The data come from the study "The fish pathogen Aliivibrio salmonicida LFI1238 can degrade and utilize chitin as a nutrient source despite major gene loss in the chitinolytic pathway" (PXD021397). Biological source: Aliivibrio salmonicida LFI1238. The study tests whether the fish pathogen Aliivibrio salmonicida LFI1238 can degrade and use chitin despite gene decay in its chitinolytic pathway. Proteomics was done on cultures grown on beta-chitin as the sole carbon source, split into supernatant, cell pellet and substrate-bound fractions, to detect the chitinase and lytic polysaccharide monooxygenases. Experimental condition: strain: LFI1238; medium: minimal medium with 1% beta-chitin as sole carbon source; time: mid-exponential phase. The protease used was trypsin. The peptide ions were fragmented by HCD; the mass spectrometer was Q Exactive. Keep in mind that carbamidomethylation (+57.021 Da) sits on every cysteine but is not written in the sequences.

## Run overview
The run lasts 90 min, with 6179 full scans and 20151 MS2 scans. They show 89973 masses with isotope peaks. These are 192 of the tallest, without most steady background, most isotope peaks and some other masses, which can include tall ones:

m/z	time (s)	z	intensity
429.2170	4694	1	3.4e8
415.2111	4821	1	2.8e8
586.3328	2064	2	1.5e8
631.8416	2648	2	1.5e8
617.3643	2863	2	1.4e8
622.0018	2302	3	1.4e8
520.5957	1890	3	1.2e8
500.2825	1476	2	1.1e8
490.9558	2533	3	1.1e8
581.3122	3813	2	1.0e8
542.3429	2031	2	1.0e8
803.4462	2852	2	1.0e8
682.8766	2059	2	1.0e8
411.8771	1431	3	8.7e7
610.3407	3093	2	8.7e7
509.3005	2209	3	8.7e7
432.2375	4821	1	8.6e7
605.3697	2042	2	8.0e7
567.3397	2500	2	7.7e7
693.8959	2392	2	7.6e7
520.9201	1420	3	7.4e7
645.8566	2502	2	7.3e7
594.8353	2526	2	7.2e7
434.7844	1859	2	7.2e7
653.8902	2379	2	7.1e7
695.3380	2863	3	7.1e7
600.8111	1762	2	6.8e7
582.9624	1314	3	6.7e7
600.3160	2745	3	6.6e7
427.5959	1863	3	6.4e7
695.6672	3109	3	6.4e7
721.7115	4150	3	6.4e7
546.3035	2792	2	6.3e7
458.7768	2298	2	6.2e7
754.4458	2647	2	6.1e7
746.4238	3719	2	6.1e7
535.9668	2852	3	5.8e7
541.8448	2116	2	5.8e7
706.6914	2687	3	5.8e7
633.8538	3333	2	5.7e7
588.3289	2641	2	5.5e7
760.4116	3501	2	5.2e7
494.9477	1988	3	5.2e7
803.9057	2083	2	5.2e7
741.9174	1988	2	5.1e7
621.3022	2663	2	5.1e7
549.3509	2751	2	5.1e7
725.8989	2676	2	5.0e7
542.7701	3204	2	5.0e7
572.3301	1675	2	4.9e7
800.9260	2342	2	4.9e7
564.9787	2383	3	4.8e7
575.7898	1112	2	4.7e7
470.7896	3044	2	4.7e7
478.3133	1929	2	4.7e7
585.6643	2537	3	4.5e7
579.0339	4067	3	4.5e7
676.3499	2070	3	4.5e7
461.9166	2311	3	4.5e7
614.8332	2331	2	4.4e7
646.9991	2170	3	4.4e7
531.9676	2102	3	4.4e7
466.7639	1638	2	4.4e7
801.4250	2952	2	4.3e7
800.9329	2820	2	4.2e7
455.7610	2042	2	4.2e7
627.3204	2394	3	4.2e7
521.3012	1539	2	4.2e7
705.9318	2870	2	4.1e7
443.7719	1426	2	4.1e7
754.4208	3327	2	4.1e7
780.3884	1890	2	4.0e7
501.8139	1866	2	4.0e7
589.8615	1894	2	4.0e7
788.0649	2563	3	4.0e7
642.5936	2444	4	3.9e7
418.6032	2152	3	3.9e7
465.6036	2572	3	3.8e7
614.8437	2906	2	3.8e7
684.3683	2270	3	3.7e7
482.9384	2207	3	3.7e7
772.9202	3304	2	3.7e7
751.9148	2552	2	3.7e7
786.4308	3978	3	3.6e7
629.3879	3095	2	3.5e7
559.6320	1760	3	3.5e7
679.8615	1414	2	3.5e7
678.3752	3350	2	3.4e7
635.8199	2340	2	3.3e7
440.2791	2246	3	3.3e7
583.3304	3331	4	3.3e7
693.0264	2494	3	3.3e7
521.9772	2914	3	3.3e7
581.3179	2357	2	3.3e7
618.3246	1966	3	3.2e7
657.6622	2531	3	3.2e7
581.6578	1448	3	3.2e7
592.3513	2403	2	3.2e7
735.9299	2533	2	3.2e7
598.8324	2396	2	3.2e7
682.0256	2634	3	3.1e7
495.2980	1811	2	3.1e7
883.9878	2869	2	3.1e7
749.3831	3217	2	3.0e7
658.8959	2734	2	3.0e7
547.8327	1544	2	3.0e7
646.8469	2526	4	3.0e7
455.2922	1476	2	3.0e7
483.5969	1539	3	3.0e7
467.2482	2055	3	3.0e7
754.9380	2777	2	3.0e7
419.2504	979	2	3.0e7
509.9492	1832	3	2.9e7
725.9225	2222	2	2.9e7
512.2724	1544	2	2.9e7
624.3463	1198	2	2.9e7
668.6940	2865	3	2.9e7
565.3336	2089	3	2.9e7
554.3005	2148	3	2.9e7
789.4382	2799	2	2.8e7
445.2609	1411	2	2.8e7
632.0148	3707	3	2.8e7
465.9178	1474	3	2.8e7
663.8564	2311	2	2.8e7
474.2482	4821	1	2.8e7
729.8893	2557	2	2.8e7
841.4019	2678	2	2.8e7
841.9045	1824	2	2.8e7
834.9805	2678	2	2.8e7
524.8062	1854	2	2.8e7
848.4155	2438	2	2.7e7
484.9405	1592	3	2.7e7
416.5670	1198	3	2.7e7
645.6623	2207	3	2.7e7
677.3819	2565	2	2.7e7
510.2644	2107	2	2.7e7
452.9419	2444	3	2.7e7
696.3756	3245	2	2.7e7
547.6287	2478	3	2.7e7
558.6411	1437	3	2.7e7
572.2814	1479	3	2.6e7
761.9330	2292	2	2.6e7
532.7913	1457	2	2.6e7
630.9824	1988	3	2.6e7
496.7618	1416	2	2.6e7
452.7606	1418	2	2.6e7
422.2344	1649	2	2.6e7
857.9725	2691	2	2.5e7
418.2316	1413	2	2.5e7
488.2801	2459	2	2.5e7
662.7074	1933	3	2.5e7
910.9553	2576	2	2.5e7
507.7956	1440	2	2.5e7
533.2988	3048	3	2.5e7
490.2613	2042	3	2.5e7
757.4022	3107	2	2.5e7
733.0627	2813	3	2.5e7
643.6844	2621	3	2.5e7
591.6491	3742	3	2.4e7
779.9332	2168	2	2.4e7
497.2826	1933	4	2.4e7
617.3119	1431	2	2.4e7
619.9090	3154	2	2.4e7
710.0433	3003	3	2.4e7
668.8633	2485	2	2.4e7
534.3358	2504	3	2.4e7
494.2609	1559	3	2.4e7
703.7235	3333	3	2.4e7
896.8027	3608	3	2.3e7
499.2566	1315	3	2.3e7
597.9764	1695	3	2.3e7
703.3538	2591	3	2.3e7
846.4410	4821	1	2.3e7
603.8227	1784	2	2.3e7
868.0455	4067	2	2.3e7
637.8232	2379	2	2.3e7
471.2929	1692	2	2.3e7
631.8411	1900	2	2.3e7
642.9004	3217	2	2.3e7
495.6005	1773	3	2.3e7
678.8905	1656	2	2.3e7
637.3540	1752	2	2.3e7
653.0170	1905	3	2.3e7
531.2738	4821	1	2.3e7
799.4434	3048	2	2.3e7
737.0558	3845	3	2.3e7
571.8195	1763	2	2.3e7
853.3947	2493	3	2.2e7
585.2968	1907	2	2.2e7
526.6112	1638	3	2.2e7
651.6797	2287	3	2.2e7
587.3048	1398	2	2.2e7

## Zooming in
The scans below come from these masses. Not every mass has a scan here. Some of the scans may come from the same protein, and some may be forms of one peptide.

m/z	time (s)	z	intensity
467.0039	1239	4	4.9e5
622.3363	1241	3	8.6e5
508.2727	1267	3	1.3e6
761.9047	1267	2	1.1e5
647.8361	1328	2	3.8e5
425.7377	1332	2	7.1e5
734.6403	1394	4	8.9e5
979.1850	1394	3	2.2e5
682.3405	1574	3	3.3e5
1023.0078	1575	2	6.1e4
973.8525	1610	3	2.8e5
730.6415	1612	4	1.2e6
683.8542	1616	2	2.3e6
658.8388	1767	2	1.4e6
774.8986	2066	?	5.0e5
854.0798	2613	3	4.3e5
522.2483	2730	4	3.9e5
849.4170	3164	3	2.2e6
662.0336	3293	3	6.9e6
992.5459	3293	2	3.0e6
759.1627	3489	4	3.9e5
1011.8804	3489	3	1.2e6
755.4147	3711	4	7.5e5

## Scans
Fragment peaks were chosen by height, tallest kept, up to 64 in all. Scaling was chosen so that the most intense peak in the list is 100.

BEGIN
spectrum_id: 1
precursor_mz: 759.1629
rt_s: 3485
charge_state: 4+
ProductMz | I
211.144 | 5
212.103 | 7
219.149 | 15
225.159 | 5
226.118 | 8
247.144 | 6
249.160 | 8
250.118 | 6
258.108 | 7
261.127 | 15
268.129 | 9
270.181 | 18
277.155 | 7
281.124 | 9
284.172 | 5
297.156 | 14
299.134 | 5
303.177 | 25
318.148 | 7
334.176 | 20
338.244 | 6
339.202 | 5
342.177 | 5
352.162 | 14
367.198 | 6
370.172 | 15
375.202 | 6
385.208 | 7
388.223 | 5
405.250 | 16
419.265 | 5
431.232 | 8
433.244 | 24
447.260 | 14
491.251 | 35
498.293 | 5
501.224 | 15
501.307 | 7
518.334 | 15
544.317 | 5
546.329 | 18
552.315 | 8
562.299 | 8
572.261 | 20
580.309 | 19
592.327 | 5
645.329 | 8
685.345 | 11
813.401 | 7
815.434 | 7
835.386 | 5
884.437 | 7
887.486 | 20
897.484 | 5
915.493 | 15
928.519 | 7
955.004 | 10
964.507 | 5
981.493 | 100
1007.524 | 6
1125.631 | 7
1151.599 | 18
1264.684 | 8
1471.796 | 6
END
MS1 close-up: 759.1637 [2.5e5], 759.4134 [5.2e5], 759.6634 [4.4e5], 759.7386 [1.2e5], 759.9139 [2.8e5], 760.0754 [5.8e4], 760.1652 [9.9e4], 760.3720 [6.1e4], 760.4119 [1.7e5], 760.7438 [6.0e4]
What each peak is: 284.172 -> y2 +HK; 501.224 -> y4 +GC; 572.261 -> y5 +A; 685.345 -> y6 +I; 813.401 -> y7 +Q; 884.437 -> y8 +A; 981.493 -> y9 +P; 491.251 -> y9++; 1151.599 -> y11 +GI; 1264.684 -> y12 +L; 955.004 -> y18++; 270.181 -> b3 +VGL; 433.244 -> b4 +Y; 546.329 -> b5 +I; 915.493 -> b10; 1125.631 -> b12 +PL; 897.484 -> b10-H2O; 405.250 -> a4; 518.334 -> a5; 211.144 -> IP internal; 212.103 -> PGG internal; 249.160 -> LY-CO internal; 261.127 -> LM(ox) internal; 277.155 -> LY internal; 297.156 -> PAQ internal; 299.134 -> PGGS internal; 318.148 -> M(ox)LG internal; 334.176 -> GLY internal; 339.202 -> GIPA internal; 370.172 -> PGGSA internal; 385.208 -> PSTV internal; 431.232 -> YIPG internal; 447.260 -> GLYI internal; 498.293 -> PSTVL internal; 645.329 -> PSTVLM(ox) internal
First choice: VGLYIPGGSAPLPSTVLM(ox)LGIPAQIAGCHK (0.90)
Source protein: Histidinol dehydrogenase (hisD, B6EJ88)

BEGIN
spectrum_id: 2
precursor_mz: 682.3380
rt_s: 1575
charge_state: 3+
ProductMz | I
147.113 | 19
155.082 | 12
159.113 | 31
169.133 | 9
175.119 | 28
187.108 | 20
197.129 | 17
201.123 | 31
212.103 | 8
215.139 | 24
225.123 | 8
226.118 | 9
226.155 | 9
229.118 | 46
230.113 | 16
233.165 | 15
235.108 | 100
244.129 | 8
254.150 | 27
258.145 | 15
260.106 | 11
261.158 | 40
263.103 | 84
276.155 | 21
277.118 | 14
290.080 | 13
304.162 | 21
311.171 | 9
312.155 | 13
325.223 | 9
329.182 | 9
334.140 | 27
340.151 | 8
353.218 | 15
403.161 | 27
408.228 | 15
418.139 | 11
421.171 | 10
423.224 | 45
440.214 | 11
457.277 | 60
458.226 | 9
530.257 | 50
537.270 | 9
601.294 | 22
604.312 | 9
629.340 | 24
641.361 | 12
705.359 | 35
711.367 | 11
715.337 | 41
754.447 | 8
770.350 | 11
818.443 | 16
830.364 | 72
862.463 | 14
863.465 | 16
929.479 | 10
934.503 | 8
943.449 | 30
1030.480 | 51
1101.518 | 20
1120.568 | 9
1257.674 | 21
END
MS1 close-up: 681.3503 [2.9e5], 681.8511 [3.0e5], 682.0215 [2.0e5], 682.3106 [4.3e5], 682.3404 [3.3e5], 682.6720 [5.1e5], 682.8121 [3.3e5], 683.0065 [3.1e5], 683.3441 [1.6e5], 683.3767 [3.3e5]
What each peak is: 147.113 -> y1 +K; 261.158 -> y2 +N; 457.277 -> y4 +PV; 604.312 -> y5 +M(ox); 705.359 -> y6 +T; 818.443 -> y7 +I; 229.118 -> b2 +VE; 458.226 -> b4 +TQ; 711.367 -> b7 +PGV; 244.129 -> y2-NH3; 641.361 -> y6-CH4SO; 754.447 -> y7-CH4SO; 929.479 -> y8-NH3; 312.155 -> b3-H2O; 440.214 -> b4-H2O; 537.270 -> b5-H2O; 201.123 -> a2; 254.150 -> PGV internal; 311.171 -> PVN internal; 353.218 -> PGVV internal; 418.139 -> CEQ internal
First choice: VETQPGVVCEQITM(ox)PVNK (0.99)
Source protein: Histidinol dehydrogenase (hisD, B6EJ88)
Probably co-isolated: DFASIDNAPEER (2+, m/z 682.31): 175.119 -> y1; 263.103 -> b2; 304.162 -> y2; 334.140 -> b3; 421.171 -> b4; 530.257 -> y4; 601.294 -> y5; 715.337 -> y6; 830.364 -> y7; 943.449 -> y8; 1030.480 -> y9; 1101.518 -> y10

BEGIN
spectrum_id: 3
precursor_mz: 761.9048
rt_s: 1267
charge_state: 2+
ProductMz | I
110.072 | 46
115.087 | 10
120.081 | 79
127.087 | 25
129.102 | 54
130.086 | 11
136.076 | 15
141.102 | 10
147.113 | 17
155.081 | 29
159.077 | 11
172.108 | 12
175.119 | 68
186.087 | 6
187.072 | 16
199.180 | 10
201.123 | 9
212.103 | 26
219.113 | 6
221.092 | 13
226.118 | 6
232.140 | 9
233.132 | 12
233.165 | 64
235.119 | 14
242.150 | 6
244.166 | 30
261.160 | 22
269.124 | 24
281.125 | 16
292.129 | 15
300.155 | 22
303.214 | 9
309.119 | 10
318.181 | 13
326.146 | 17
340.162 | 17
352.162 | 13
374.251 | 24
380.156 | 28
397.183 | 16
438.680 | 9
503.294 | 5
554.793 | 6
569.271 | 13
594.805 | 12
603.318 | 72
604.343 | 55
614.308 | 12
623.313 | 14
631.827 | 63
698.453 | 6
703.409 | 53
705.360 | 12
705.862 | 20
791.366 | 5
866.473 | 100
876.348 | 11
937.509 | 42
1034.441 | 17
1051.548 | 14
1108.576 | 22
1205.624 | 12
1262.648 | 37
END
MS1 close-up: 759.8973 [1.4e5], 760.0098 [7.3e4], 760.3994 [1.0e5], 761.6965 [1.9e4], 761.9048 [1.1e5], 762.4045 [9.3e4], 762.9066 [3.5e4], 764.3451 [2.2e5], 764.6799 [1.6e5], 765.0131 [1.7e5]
What each peak is: 175.119 -> y1 +R; 303.214 -> y2 +K; 374.251 -> y3 +A; 503.294 -> y4 +E; 604.343 -> y5 +T; 703.409 -> y6 +V; 866.473 -> y7 +Y; 937.509 -> y8 +A; 1051.548 -> y9 +N; 1108.576 -> y10 +G; 554.793 -> y10++; 1205.624 -> y11 +P; 603.318 -> y11++; 1262.648 -> y12 +G; 631.827 -> y12++; 705.360 -> y13++ +F; 261.160 -> b2 +IF; 318.181 -> b3 +G; 594.805 -> y11-NH3++; 623.313 -> y12-NH3++; 569.271 -> b6-NH3; 233.165 -> a2; 127.087 -> GP-CO internal; 155.081 -> GP internal; 186.087 -> NA internal; 201.123 -> VT internal; 212.103 -> GPG internal; 269.124 -> PGN internal; 326.146 -> GPGN internal; 340.162 -> PGNA internal; 120.081 -> imm(F); 136.076 -> imm(Y); 705.862 -> y13++ isotope
First choice: IFGPGNAYVTEAKR (0.99)
Source protein: Histidinol dehydrogenase (hisD, B6EJ88)

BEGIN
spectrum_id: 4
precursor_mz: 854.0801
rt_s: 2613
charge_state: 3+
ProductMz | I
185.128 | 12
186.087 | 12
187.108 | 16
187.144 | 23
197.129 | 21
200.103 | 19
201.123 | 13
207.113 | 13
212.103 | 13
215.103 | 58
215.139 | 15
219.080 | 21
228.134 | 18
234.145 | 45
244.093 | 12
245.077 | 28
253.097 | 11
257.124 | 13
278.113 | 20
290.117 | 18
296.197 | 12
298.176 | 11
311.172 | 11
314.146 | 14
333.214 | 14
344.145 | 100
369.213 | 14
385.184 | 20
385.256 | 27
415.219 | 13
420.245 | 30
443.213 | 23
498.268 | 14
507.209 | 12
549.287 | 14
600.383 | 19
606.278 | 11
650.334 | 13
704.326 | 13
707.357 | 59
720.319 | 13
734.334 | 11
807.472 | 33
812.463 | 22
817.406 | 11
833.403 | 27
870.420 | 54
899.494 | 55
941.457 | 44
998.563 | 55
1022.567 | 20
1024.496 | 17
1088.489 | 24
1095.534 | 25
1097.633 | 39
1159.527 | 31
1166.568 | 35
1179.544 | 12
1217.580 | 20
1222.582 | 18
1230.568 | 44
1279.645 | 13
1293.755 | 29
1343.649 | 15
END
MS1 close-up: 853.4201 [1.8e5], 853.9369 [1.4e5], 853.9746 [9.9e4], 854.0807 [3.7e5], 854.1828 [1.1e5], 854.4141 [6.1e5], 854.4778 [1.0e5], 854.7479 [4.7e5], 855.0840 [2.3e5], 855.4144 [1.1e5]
What each peak is: 234.145 -> y2 +SK; 333.214 -> y3 +V; 420.245 -> y4 +S; 549.287 -> y5 +E; 650.334 -> y6 +T; 707.357 -> y7 +G; 870.420 -> y8 +Y; 941.457 -> y9 +A; 1088.489 -> y10 +M(ox); 1159.527 -> y11 +A; 1230.568 -> y12 +A; 1343.649 -> y13 +I; 215.103 -> b2 +VD; 344.145 -> b3 +E; 443.213 -> b4 +V; 606.278 -> b5 +Y; 720.319 -> b6 +N; 833.403 -> b7 +I; 1217.580 -> b12; 1024.496 -> y10-CH4SO; 1095.534 -> y11-CH4SO; 1166.568 -> y12-CH4SO; 1279.645 -> y13-CH4SO; 187.108 -> a2; 415.219 -> a4; 185.128 -> AI internal; 186.087 -> GGA internal; 200.103 -> AQ internal; 219.080 -> AM(ox) internal; 228.134 -> NI internal; 245.077 -> DE internal; 257.124 -> GAQ internal; 278.113 -> YN internal; 290.117 -> AAM(ox) internal; 314.146 -> GGAQ internal; 507.209 -> DEVY internal
First choice: VDEVYNIGGAQAIAAM(ox)AYGTESVSK (0.99)
Source protein: Histidinol dehydrogenase (hisD, B6EJ88)
Probably co-isolated: GLENPVVVSPDLGGVVR (2+, m/z 853.98): 600.383 -> y6; 812.463 -> y8; 899.494 -> y9; 998.563 -> y10; 1097.633 -> y11; 1293.755 -> y13

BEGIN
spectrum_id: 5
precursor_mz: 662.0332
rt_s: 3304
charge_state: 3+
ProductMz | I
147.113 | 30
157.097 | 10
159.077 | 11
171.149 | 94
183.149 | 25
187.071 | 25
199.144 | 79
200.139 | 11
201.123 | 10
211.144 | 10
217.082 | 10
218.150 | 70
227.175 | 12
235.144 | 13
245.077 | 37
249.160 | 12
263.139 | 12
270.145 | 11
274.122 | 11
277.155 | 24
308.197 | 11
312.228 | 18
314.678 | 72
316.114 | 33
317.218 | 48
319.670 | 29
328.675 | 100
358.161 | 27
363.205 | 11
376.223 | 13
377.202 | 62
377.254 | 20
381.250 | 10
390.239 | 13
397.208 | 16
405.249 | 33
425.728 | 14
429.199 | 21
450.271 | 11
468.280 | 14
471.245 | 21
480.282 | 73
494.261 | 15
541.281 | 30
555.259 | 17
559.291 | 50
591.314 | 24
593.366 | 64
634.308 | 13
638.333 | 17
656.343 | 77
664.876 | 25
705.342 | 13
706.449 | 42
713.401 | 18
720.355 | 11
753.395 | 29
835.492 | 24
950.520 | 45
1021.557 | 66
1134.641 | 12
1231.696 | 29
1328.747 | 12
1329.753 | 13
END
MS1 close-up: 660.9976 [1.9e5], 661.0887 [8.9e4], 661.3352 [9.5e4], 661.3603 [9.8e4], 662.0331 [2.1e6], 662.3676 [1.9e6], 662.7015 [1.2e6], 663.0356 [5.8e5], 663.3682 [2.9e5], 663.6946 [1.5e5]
What each peak is: 147.113 -> y1 +K; 218.150 -> y2 +A; 317.218 -> y3 +V; 480.282 -> y4 +Y; 593.366 -> y5 +L; 706.449 -> y6 +I; 835.492 -> y7 +E; 950.520 -> y8 +D; 1021.557 -> y9 +A; 1134.641 -> y10 +I; 1231.696 -> y11 +P; 1328.747 -> y12 +P; 664.876 -> y12++; 713.401 -> y13++ +P; 199.144 -> b2 +VV; 312.228 -> b3 +L; 559.291 -> b5 +CS; 656.343 -> b6 +P; 753.395 -> b7 +P; 200.139 -> y2-H2O; 201.123 -> y2-NH3; 541.281 -> b5-H2O; 638.333 -> b6-H2O; 171.149 -> a2; 159.077 -> AD-CO internal; 183.149 -> PI-CO internal; 187.071 -> AD internal; 211.144 -> PI internal; 217.082 -> DE-CO internal; 227.175 -> IL internal; 235.144 -> YV-CO internal; 245.077 -> DE internal; 249.160 -> LY-CO internal; 263.139 -> YV internal; 274.122 -> LC internal; 277.155 -> LY internal; 308.197 -> PPI internal; 316.114 -> ADE internal; 358.161 -> DEI internal; 376.223 -> LYV internal; 390.239 -> ILY internal; 397.208 -> PIAD internal; 405.249 -> PPPI internal; 429.199 -> IADE internal; 471.245 -> DEIL internal; 494.261 -> PPIAD internal; 591.314 -> PPPIAD internal; 1329.753 -> y12 isotope
First choice: VVLCSPPPIADEILYVAK (0.99)
Source protein: Histidinol dehydrogenase (hisD, B6EJ88)

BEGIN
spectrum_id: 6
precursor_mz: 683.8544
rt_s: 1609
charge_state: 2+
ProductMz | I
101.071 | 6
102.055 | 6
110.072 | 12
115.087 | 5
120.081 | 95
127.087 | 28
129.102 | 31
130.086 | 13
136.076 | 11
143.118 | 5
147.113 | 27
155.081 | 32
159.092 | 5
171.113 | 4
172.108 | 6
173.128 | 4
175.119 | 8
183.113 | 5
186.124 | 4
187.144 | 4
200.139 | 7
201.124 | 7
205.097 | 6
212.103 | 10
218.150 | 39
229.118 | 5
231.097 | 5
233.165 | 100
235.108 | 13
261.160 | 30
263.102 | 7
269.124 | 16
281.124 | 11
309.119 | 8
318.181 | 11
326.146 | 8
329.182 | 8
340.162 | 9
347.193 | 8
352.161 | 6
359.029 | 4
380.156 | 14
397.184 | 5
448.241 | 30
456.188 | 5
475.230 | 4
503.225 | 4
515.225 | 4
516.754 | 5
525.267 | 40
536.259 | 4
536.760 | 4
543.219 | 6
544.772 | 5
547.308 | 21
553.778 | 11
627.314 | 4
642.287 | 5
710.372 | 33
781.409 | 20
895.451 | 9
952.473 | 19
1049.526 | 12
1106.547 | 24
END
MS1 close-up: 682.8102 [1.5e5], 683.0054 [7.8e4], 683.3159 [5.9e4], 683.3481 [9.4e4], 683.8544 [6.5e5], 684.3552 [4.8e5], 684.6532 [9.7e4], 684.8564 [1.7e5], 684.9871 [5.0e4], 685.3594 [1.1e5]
Compared with scan 3, the neutral mass is about 156.10 Da lighter. Recurring here: scan 3's b2 and b3. Shifted by that mass: that scan's y2 to 147.113 (y1 here), y3 to 218.150 (y2 here), y4 to 347.193 (y3 here), y5 to 448.241 (y4 here), y6 to 547.308 (y5 here).
What each peak is: 147.113 -> y1 +K; 218.150 -> y2 +A; 347.193 -> y3 +E; 448.241 -> y4 +T; 547.308 -> y5 +V; 710.372 -> y6 +Y; 781.409 -> y7 +A; 895.451 -> y8 +N; 952.473 -> y9 +G; 1049.526 -> y10 +P; 525.267 -> y10++; 1106.547 -> y11 +G; 553.778 -> y11++; 627.314 -> y12++ +F; 261.160 -> b2 +IF; 318.181 -> b3 +G; 129.102 -> y1-H2O; 130.086 -> y1-NH3; 200.139 -> y2-H2O; 201.124 -> y2-NH3; 329.182 -> y3-H2O; 516.754 -> y10-NH3++; 544.772 -> y11-H2O++; 233.165 -> a2; 127.087 -> GP-CO internal; 155.081 -> GP internal; 205.097 -> FG internal; 212.103 -> GPG internal; 231.097 -> TE internal; 235.108 -> AY internal; 269.124 -> PGN internal; 326.146 -> GPGN internal; 340.162 -> PGNA internal; 503.225 -> PGNAY internal; 102.055 -> imm(E); 120.081 -> imm(F); 136.076 -> imm(Y)
First choice: IFGPGNAYVTEAK (0.99)
Source protein: Histidinol dehydrogenase (hisD, B6EJ88)

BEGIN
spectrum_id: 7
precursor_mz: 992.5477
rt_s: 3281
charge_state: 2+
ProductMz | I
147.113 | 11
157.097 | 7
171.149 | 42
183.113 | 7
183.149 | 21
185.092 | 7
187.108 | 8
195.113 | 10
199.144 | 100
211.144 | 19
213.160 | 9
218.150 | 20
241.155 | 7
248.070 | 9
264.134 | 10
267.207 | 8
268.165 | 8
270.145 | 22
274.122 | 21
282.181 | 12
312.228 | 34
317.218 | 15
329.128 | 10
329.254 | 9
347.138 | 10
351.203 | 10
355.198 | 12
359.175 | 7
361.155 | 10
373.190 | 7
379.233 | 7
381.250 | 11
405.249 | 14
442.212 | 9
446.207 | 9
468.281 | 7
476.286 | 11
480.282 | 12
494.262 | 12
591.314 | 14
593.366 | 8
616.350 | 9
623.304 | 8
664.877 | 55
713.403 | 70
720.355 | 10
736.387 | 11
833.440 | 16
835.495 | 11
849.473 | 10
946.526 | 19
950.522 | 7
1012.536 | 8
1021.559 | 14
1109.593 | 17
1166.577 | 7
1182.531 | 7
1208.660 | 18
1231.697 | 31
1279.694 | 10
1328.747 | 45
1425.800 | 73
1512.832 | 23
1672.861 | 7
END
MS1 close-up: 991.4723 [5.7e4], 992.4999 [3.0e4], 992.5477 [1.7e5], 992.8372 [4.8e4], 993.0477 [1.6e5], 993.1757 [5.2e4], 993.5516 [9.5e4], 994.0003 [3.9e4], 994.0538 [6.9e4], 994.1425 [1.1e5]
The same neutral mass as scan 5, in a different charge state and at about the same time. Shared peaks include that scan's y5, y7, y8, y9, y11, y12, y12++ and y13++.
What each peak is: 147.113 -> y1 +K; 218.150 -> y2 +A; 317.218 -> y3 +V; 480.282 -> y4 +Y; 593.366 -> y5 +L; 835.495 -> y7 +EI; 950.522 -> y8 +D; 1021.559 -> y9 +A; 1231.697 -> y11 +PI; 616.350 -> y11++; 1328.747 -> y12 +P; 664.877 -> y12++; 1425.800 -> y13 +P; 713.403 -> y13++; 1512.832 -> y14 +S; 1672.861 -> y15 +C; 199.144 -> b2 +VV; 312.228 -> b3 +L; 171.149 -> a2; 157.097 -> SP-CO internal; 183.149 -> PI-CO internal; 185.092 -> SP internal; 195.113 -> PP internal; 211.144 -> PI internal; 213.160 -> VL internal; 248.070 -> CS internal; 274.122 -> LC internal; 282.181 -> PIA internal; 361.155 -> LCS internal; 373.190 -> VLC internal; 379.233 -> PPIA internal; 405.249 -> PPPI internal; 476.286 -> PPPIA internal; 494.262 -> PPIAD internal; 591.314 -> PPPIAD internal; 623.304 -> PPIADE internal
First choice: VVLCSPPPIADEILYVAK (0.99)
Source protein: Histidinol dehydrogenase (hisD, B6EJ88)

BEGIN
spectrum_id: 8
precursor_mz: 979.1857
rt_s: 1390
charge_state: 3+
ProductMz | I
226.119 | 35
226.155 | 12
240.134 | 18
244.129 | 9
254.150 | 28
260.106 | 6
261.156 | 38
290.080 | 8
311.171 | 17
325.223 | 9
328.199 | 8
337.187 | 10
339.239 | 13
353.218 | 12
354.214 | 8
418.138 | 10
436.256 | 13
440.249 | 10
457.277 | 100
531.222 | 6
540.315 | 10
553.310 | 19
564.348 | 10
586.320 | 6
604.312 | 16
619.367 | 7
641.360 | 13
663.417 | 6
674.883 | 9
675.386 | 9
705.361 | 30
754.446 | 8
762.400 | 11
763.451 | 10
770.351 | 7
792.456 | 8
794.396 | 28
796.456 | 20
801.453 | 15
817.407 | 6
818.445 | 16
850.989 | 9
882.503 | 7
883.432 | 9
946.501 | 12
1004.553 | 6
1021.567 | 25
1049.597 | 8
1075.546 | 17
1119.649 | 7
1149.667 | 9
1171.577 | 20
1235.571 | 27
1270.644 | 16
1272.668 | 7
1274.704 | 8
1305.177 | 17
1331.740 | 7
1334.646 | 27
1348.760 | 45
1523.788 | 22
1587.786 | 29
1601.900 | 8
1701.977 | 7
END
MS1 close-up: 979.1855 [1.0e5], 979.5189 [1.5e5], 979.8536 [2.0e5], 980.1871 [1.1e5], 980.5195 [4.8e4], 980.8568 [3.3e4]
Against scan 2, the neutral mass is about 890.54 Da heavier. The peaks in common include that scan's y2, y4, y5, y6 and y7. Moved by the same mass: that scan's b2 to 1119.649 (b10 here), b4 to 1348.760 (b12 here), b7 to 1601.900 (b15 here).
What each peak is: 261.156 -> y2 +NK; 457.277 -> y4 +PV; 604.312 -> y5 +M(ox); 705.361 -> y6 +T; 818.445 -> y7 +I; 946.501 -> y8 +Q; 1075.546 -> y9 +E; 1235.571 -> y10 +C; 1334.646 -> y11 +V; 1587.786 -> y14 +PGV; 794.396 -> y14++; 328.199 -> b3 +AQK; 553.310 -> b5 +PQ; 763.451 -> b7 +PI; 1119.649 -> b10 +KVE; 1348.760 -> b12 +TQ; 674.883 -> b12++; 1601.900 -> b15 +PGV; 801.453 -> b15++; 850.989 -> b16++ +V; 244.129 -> y2-NH3; 440.249 -> y4-NH3; 540.315 -> y5-CH4SO; 641.360 -> y6-CH4SO; 754.446 -> y7-CH4SO; 882.503 -> y8-CH4SO; 1171.577 -> y10-CH4SO; 1270.644 -> y11-CH4SO; 1523.788 -> y14-CH4SO; 762.400 -> y14-CH4SO++; 311.171 -> b3-NH3; 1331.740 -> b12-NH3; 792.456 -> b15-H2O++; 226.119 -> PQ internal; 226.155 -> KP internal; 254.150 -> PGV internal; 260.106 -> VC internal; 290.080 -> CE internal; 339.239 -> PIK internal; 353.218 -> PGVV internal; 354.214 -> QKP internal; 418.138 -> CEQ internal; 436.256 -> PQPI internal; 531.222 -> CEQI internal; 564.348 -> PQPIK internal; 663.417 -> PQPIKV internal; 675.386 -> b12++ isotope
First choice: AQKPQPIKVETQPGVVCEQITM(ox)PVNK (0.99)
Source protein: Histidinol dehydrogenase (hisD, B6EJ88)

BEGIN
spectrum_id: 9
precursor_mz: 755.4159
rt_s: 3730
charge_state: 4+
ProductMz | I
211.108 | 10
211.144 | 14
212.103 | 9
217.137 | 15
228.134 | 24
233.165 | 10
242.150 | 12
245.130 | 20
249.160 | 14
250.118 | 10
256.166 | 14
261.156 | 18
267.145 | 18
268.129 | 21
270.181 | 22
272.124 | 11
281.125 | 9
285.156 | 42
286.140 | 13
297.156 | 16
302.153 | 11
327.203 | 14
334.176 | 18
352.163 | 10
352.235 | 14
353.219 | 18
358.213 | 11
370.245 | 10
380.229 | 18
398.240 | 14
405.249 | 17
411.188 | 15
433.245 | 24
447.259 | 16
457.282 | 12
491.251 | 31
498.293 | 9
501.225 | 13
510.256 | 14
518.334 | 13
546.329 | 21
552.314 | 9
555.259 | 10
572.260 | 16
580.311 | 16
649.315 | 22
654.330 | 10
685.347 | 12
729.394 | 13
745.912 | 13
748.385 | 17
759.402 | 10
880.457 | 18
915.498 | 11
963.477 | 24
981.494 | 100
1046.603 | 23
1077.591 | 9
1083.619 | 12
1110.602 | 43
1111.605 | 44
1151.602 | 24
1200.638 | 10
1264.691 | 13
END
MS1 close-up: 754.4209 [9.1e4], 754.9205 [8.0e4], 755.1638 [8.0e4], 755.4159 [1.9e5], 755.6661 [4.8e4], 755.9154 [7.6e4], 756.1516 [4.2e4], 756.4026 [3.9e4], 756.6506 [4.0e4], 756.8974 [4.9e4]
What each peak is: 501.225 -> y4; 572.260 -> y5 +A; 685.347 -> y6 +I; 981.494 -> y9 +PAQ; 491.251 -> y9++; 1151.602 -> y11 +GI; 1264.691 -> y12 +L; 270.181 -> b3 +VGL; 433.245 -> b4 +Y; 546.329 -> b5 +I; 915.498 -> b10; 267.145 -> y2-NH3; 405.249 -> a4; 518.334 -> a5; 212.103 -> PGG internal; 242.150 -> IAG internal; 268.129 -> PST-H2O internal; 286.140 -> PST internal; 297.156 -> PAQ internal; 302.153 -> MLG internal; 334.176 -> GLY internal; 447.259 -> GLYI internal; 457.282 -> VLML internal; 498.293 -> PSTVL internal
First choice: VGLYIPGGSAPLPSTVLMLGIPAQIAGCHK picked at isotope +1 (0.90)
Source protein: Histidinol dehydrogenase (hisD, B6EJ88)

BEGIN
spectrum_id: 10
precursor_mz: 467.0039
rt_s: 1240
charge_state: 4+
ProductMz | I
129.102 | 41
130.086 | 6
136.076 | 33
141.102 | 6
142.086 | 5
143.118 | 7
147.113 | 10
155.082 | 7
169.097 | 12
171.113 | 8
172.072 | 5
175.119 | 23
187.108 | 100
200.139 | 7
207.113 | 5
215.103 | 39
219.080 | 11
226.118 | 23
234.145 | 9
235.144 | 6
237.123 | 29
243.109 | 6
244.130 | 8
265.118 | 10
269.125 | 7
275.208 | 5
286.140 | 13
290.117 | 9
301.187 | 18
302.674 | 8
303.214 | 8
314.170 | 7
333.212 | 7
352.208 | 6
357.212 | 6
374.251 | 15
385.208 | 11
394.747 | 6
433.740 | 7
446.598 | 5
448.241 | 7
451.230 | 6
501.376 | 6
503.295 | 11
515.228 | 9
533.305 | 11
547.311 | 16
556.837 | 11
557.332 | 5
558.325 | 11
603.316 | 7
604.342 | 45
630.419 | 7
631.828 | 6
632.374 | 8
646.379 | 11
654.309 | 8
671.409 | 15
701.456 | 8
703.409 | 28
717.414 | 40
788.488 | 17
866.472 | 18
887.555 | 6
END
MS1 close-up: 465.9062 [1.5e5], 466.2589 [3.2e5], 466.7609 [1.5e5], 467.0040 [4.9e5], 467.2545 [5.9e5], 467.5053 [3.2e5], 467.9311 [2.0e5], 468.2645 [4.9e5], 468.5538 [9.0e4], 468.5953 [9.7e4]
Compared with scan 3, this peptide measures about 342.19 Da heavier. Shared peaks include scan 3's y2, y3, y4, y5, y6, y7, y11++ and y12++.
What each peak is: 175.119 -> y1 +R; 303.214 -> y2 +K; 374.251 -> y3 +A; 503.295 -> y4 +E; 604.342 -> y5 +T; 302.674 -> y5++; 703.409 -> y6 +V; 352.208 -> y6++; 235.144 -> y6+++; 866.472 -> y7 +Y; 433.740 -> y7++; 603.316 -> y11++; 631.828 -> y12++ +G; 215.103 -> b2 +VD; 187.108 -> a2; 155.082 -> GP internal; 172.072 -> GN internal; 200.139 -> AK internal; 243.109 -> GNA internal; 244.130 -> DK internal; 269.125 -> PGN internal; 357.212 -> DKI internal; 136.076 -> imm(Y)
First choice: VDKIFGPGNAYVTEAKR (0.99)
Source protein: Histidinol dehydrogenase (hisD, B6EJ88)
Probably co-isolated: M(ox)AAPQVSAEILKK (3+, m/z 467.93): 147.113 -> y1; 219.080 -> b2; 275.208 -> y2; 290.117 -> b3; 501.376 -> y4; 515.228 -> b5; 630.419 -> y5; 701.456 -> y6; 788.488 -> y7; 887.555 -> y8

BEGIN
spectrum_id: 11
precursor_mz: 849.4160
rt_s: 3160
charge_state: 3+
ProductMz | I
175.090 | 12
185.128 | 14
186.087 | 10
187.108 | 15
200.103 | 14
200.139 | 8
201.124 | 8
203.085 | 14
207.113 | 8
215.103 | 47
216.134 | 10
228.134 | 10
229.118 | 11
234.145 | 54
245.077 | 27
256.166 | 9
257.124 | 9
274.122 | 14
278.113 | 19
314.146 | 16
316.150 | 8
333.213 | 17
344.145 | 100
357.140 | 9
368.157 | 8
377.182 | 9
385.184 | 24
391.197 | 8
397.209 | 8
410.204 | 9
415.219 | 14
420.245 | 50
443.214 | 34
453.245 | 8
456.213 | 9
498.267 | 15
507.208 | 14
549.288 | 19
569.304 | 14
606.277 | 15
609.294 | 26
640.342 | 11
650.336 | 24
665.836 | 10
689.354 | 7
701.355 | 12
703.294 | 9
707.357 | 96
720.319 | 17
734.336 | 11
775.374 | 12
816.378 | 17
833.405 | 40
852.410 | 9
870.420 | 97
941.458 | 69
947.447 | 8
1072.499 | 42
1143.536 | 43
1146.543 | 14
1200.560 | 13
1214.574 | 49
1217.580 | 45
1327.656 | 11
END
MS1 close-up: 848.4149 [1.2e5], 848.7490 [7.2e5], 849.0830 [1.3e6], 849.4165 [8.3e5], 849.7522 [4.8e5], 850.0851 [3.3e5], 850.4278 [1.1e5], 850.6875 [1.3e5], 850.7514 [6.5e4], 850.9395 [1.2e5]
What each peak is: 234.145 -> y2 +SK; 333.213 -> y3 +V; 420.245 -> y4 +S; 549.288 -> y5 +E; 650.336 -> y6 +T; 707.357 -> y7 +G; 870.420 -> y8 +Y; 941.458 -> y9 +A; 1072.499 -> y10 +M; 1143.536 -> y11 +A; 1214.574 -> y12 +A; 1327.656 -> y13 +I; 215.103 -> b2 +VD; 344.145 -> b3 +E; 443.214 -> b4 +V; 606.277 -> b5 +Y; 720.319 -> b6 +N; 833.405 -> b7 +I; 947.447 -> b9 +GG; 1146.543 -> b11 +AQ; 1217.580 -> b12 +A; 216.134 -> y2-H2O; 689.354 -> y7-H2O; 852.410 -> y8-H2O; 703.294 -> b6-NH3; 816.378 -> b7-NH3; 1200.560 -> b12-NH3; 187.108 -> a2; 316.150 -> a3; 415.219 -> a4; 175.090 -> AM-CO internal; 185.128 -> AI internal; 186.087 -> GGA internal; 200.103 -> AQ internal; 200.139 -> NI-CO internal; 201.124 -> EV-CO internal; 203.085 -> AM internal; 228.134 -> NI internal; 229.118 -> EV internal; 245.077 -> DE internal; 256.166 -> AIA internal; 257.124 -> GAQ internal; 274.122 -> AAM internal; 278.113 -> YN internal; 314.146 -> GGAQ internal; 377.182 -> VYN internal; 391.197 -> YNI internal; 507.208 -> DEVY internal
First choice: VDEVYNIGGAQAIAAMAYGTESVSK picked at isotope +2 (0.99)
Source protein: Histidinol dehydrogenase (hisD, B6EJ88)

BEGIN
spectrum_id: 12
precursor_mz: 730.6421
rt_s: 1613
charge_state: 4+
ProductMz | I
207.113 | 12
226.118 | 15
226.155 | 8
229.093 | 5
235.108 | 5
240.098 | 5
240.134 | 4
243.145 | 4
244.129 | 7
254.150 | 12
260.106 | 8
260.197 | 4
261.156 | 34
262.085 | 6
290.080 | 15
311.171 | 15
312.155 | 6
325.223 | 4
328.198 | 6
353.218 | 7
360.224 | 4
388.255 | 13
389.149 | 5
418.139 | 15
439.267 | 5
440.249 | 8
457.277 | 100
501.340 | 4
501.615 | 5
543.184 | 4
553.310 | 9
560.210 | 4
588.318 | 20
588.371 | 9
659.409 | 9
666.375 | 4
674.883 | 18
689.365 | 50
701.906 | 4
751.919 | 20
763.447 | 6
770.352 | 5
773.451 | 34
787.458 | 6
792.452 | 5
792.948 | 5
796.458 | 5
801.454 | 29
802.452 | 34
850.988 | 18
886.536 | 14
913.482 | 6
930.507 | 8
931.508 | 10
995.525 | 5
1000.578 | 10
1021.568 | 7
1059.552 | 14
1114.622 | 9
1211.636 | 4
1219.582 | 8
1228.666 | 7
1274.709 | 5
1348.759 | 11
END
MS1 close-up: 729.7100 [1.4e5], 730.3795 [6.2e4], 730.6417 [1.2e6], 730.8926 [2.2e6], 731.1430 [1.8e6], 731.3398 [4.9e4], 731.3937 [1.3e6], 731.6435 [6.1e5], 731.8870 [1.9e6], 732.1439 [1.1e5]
Compared with scan 8, the neutral mass is about 16.00 Da lighter. Shared peaks include scan 8's b5, b7, b12, b12++, b15++, b16++, y2 and y4. Shifted by that mass: that scan's y5 to 588.318, y6 to 689.365, y7 to 802.452, y8 to 930.507, y9 to 1059.552.
What each peak is: 261.156 -> y2 +NK; 360.224 -> y3 +V; 457.277 -> y4 +P; 588.318 -> y5 +M; 689.365 -> y6 +T; 802.452 -> y7 +I; 930.507 -> y8 +Q; 1059.552 -> y9 +E; 1219.582 -> y10 +C; 328.198 -> b3 +AQK; 553.310 -> b5 +PQ; 763.447 -> b7 +PI; 1348.759 -> b12; 674.883 -> b12++; 751.919 -> b14++ +PG; 501.615 -> b14+++; 801.454 -> b15++ +V; 850.988 -> b16++ +V; 995.525 -> b18++ +CE; 243.145 -> y2-H2O; 244.129 -> y2-NH3; 439.267 -> y4-H2O; 440.249 -> y4-NH3; 913.482 -> y8-NH3; 311.171 -> b3-NH3; 666.375 -> b12-NH3++; 792.452 -> b15-H2O++; 792.948 -> b15-NH3++; 226.118 -> PQ internal; 226.155 -> KP internal; 254.150 -> PGV internal; 260.106 -> VC internal; 262.085 -> CE-CO internal; 290.080 -> CE internal; 353.218 -> PGVV internal; 389.149 -> VCE internal; 418.139 -> CEQ internal
First choice: AQKPQPIKVETQPGVVCEQITMPVNK (0.99)
Source protein: Histidinol dehydrogenase (hisD, B6EJ88)

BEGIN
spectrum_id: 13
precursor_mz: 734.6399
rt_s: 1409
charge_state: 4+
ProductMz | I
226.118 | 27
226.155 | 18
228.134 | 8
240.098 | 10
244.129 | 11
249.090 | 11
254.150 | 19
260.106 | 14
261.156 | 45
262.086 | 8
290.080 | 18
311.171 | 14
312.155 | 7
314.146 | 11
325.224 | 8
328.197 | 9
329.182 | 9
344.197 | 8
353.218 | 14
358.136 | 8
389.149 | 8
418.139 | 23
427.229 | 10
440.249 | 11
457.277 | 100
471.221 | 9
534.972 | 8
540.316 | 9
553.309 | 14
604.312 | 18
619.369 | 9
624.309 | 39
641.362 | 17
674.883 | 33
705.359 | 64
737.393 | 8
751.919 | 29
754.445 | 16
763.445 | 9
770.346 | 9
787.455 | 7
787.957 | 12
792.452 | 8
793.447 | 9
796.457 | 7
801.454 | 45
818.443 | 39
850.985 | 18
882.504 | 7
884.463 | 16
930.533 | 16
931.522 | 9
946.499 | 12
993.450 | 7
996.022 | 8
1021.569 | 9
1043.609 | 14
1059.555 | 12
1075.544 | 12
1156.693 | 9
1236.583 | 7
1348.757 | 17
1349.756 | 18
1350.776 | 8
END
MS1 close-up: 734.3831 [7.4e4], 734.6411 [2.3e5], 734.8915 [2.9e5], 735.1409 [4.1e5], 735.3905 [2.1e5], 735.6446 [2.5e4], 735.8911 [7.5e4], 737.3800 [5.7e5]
The same neutral mass as scan 8, at another charge and at about the same time. Recurring here: scan 8's b16++, y2, y4, y5, y6, y7, y8 and y9.
What each peak is: 261.156 -> y2 +NK; 457.277 -> y4 +PV; 604.312 -> y5 +M(ox); 705.359 -> y6 +T; 818.443 -> y7 +I; 946.499 -> y8 +Q; 1075.544 -> y9 +E; 328.197 -> b3 +AQK; 553.309 -> b5 +PQ; 763.445 -> b7 +PI; 1348.757 -> b12; 674.883 -> b12++; 751.919 -> b14++ +PG; 801.454 -> b15++ +V; 850.985 -> b16++ +V; 1059.555 -> b19++ +CEQ; 244.129 -> y2-NH3; 440.249 -> y4-NH3; 540.316 -> y5-CH4SO; 641.362 -> y6-CH4SO; 754.445 -> y7-CH4SO; 882.504 -> y8-CH4SO; 311.171 -> b3-NH3; 792.452 -> b15-H2O++; 226.118 -> PQ internal; 226.155 -> KP internal; 249.090 -> TM(ox) internal; 254.150 -> PGV internal; 260.106 -> VC internal; 262.086 -> CE-CO internal; 290.080 -> CE internal; 353.218 -> PGVV internal; 389.149 -> VCE internal; 418.139 -> CEQ internal; 1349.756 -> b12 isotope
First choice: AQKPQPIKVETQPGVVCEQITM(ox)PVNK (0.99)
Source protein: Histidinol dehydrogenase (hisD, B6EJ88)

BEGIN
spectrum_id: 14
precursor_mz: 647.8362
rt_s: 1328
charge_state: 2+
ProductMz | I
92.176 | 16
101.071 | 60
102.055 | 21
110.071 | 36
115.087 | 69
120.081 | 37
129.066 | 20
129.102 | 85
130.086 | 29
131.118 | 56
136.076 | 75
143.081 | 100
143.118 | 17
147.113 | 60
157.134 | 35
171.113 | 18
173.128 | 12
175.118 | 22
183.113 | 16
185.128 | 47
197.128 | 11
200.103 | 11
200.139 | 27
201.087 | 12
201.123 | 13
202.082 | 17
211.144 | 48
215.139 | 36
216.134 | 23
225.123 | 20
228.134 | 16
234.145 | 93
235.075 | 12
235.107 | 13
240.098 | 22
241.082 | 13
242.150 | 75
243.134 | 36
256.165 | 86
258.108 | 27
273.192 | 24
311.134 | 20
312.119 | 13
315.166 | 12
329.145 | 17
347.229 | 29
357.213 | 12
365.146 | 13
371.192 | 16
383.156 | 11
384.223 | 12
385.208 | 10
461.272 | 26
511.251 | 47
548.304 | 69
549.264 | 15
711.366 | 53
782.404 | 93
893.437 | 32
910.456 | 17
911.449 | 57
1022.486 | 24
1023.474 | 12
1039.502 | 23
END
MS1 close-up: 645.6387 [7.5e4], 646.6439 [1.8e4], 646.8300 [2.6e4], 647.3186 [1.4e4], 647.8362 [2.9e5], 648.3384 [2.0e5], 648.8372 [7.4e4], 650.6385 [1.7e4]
What each peak is: 147.113 -> y1 +K; 234.145 -> y2 +S; 347.229 -> y3 +I; 461.272 -> y4 +N; 548.304 -> y5 +S; 711.366 -> y6 +Y; 782.404 -> y7 +A; 911.449 -> y8 +Q(deam); 1039.502 -> y9 +Q; 143.081 -> b2 +AA; 256.165 -> b3 +L; 384.223 -> b4 +Q; 129.102 -> y1-H2O; 130.086 -> y1-NH3; 216.134 -> y2-H2O; 893.437 -> y8-H2O; 1022.486 -> y9-NH3; 511.251 -> y9-H2O++; 115.087 -> a2; 157.134 -> AL-CO internal; 173.128 -> IS-CO internal; 183.113 -> IS-H2O internal; 185.128 -> AL internal; 200.139 -> NI-CO internal; 201.087 -> Q(deam)A internal; 201.123 -> IS internal; 202.082 -> SN internal; 228.134 -> NI internal; 235.107 -> AY internal; 242.150 -> LQ internal; 258.108 -> QQ(deam) internal; 315.166 -> SNI internal; 329.145 -> QQ(deam)A internal; 365.146 -> YSN internal; 371.192 -> LQQ(deam) internal; 101.071 -> imm(Q); 136.076 -> imm(Y)
First choice: AALQQ(deam)AYSNISK (0.80) / AALQ(deam)QAYSNISK (0.20)
The peaks do not settle the modification site.
Source protein: Histidinol dehydrogenase (hisD, B6EJ88)

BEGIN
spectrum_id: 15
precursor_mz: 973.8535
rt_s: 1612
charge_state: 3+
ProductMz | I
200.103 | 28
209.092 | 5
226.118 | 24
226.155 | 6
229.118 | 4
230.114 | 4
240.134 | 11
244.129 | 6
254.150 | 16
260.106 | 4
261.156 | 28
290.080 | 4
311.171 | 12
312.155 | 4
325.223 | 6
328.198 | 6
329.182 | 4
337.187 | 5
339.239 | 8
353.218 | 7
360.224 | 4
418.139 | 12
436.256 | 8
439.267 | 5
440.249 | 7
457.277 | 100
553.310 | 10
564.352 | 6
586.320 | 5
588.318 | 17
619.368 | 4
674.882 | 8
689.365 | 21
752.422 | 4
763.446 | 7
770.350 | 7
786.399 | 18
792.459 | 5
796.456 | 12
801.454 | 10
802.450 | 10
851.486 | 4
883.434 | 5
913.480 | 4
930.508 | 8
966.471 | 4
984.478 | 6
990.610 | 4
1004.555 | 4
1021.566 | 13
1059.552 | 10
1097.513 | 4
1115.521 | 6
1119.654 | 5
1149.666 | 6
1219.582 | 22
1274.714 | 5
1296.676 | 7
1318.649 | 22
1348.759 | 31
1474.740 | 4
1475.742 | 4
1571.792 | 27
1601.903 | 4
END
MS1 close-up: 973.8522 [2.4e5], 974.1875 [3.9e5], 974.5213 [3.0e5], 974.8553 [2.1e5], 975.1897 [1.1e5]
Same neutral mass as scan 12, at another charge and at about the same time. The peaks in common include that scan's y3, y4, y5, y6, y7, y8, y9 and y10.
What each peak is: 261.156 -> y2 +NK; 360.224 -> y3 +V; 457.277 -> y4 +P; 588.318 -> y5 +M; 689.365 -> y6 +T; 802.450 -> y7 +I; 930.508 -> y8 +Q; 1059.552 -> y9 +E; 1219.582 -> y10 +C; 1318.649 -> y11 +V; 1474.740 -> y13 +GV; 1571.792 -> y14 +P; 786.399 -> y14++; 1296.676 -> y23++; 200.103 -> b2 +AQ; 328.198 -> b3 +K; 553.310 -> b5 +PQ; 763.446 -> b7 +PI; 990.610 -> b9 +KV; 1119.654 -> b10 +E; 1348.759 -> b12 +TQ; 674.882 -> b12++; 1601.903 -> b15 +PGV; 801.454 -> b15++; 244.129 -> y2-NH3; 439.267 -> y4-H2O; 440.249 -> y4-NH3; 913.480 -> y8-NH3; 311.171 -> b3-NH3; 226.118 -> PQ internal; 226.155 -> KP internal; 229.118 -> VE internal; 230.114 -> TQ internal; 254.150 -> PGV internal; 260.106 -> VC internal; 290.080 -> CE internal; 339.239 -> PIK internal; 353.218 -> PGVV internal; 418.139 -> CEQ internal; 436.256 -> PQPI internal; 564.352 -> PQPIK internal; 1475.742 -> y13 isotope
First choice: AQKPQPIKVETQPGVVCEQITMPVNK (0.99)
Source protein: Histidinol dehydrogenase (hisD, B6EJ88)

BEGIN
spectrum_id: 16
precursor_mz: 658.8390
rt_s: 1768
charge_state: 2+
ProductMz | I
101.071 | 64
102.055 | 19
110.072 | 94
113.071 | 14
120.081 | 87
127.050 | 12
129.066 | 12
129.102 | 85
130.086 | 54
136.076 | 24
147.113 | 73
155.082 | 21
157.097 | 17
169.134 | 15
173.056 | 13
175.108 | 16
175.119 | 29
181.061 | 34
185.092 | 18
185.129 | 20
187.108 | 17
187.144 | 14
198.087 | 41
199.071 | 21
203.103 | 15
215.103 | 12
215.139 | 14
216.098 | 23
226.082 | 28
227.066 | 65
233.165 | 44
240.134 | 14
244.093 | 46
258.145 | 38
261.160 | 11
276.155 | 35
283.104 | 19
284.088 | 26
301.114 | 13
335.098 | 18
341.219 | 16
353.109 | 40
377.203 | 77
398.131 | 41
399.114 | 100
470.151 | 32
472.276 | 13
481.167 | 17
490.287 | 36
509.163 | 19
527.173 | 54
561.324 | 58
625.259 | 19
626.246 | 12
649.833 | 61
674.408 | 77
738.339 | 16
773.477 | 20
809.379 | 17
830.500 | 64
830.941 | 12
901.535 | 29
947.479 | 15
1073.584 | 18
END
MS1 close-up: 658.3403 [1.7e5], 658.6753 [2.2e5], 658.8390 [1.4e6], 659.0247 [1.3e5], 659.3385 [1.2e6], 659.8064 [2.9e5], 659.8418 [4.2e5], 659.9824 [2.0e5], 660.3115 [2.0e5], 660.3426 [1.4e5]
What each peak is: 147.113 -> y1 +K; 276.155 -> y2 +E; 377.203 -> y3 +T; 490.287 -> y4 +L; 561.324 -> y5 +A; 674.408 -> y6 +L; 773.477 -> y7 +V; 830.500 -> y8 +G; 901.535 -> y9 +A; 1073.584 -> y11 +GD; 244.093 -> b2 +QD; 301.114 -> b3 +G; 129.102 -> y1-H2O; 130.086 -> y1-NH3; 258.145 -> y2-H2O; 472.276 -> y4-H2O; 226.082 -> b2-H2O; 227.066 -> b2-NH3; 283.104 -> b3-H2O; 284.088 -> b3-NH3; 398.131 -> b4-H2O; 399.114 -> b4-NH3; 470.151 -> b5-NH3; 527.173 -> b6-NH3; 625.259 -> b7-H2O; 626.246 -> b7-NH3; 738.339 -> b8-H2O; 809.379 -> b9-H2O; 101.071 -> a1; 216.098 -> a2; 649.833 -> parent-H2O++; 129.066 -> AG internal; 157.097 -> GV internal; 173.056 -> DG internal; 185.129 -> LA internal; 187.144 -> LT-CO internal; 215.139 -> LT internal; 341.219 -> AGVL internal; 102.055 -> imm(E)
First choice: QDGDAGVLALTEK (0.99)
Source protein: Histidinol dehydrogenase (hisD, B6EJ88)

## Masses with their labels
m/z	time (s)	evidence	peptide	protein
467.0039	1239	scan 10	VDKIFGPGNAYVTEAKR	hisD
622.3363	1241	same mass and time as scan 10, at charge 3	VDKIFGPGNAYVTEAKR	hisD
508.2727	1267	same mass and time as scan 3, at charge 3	IFGPGNAYVTEAKR	hisD
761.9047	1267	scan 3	IFGPGNAYVTEAKR	hisD
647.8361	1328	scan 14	AALQQ(deam)AYSNISK (site uncertain)	hisD
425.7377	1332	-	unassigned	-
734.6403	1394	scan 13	AQKPQPIKVETQPGVVCEQITM(ox)PVNK	hisD
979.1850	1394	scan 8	AQKPQPIKVETQPGVVCEQITM(ox)PVNK	hisD
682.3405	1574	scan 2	VETQPGVVCEQITM(ox)PVNK	hisD
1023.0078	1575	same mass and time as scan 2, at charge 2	VETQPGVVCEQITM(ox)PVNK	hisD
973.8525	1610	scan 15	AQKPQPIKVETQPGVVCEQITMPVNK	hisD
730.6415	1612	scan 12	AQKPQPIKVETQPGVVCEQITMPVNK	hisD
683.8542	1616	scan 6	IFGPGNAYVTEAK	hisD
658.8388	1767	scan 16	QDGDAGVLALTEK	hisD
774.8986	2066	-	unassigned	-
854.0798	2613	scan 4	VDEVYNIGGAQAIAAM(ox)AYGTESVSK	hisD
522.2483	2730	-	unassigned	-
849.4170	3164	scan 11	VDEVYNIGGAQAIAAMAYGTESVSK picked at isotope +2	hisD
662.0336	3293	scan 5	VVLCSPPPIADEILYVAK	hisD
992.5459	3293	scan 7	VVLCSPPPIADEILYVAK	hisD
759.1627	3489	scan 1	VGLYIPGGSAPLPSTVLM(ox)LGIPAQIAGCHK	hisD
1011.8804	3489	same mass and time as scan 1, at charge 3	VGLYIPGGSAPLPSTVLM(ox)LGIPAQIAGCHK	hisD
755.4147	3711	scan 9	VGLYIPGGSAPLPSTVLMLGIPAQIAGCHK picked at isotope +1	hisD

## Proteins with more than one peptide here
- Scans 1, 2, 3, 4, 5, 6, 7, 8, 9, 10, 11, 12, 13, 14, 15 and 16: 10 peptides of Histidinol dehydrogenase (hisD, B6EJ88). These scans cover residues 42-54, 83-94, 98-171 and 175-216 of its 431 residues.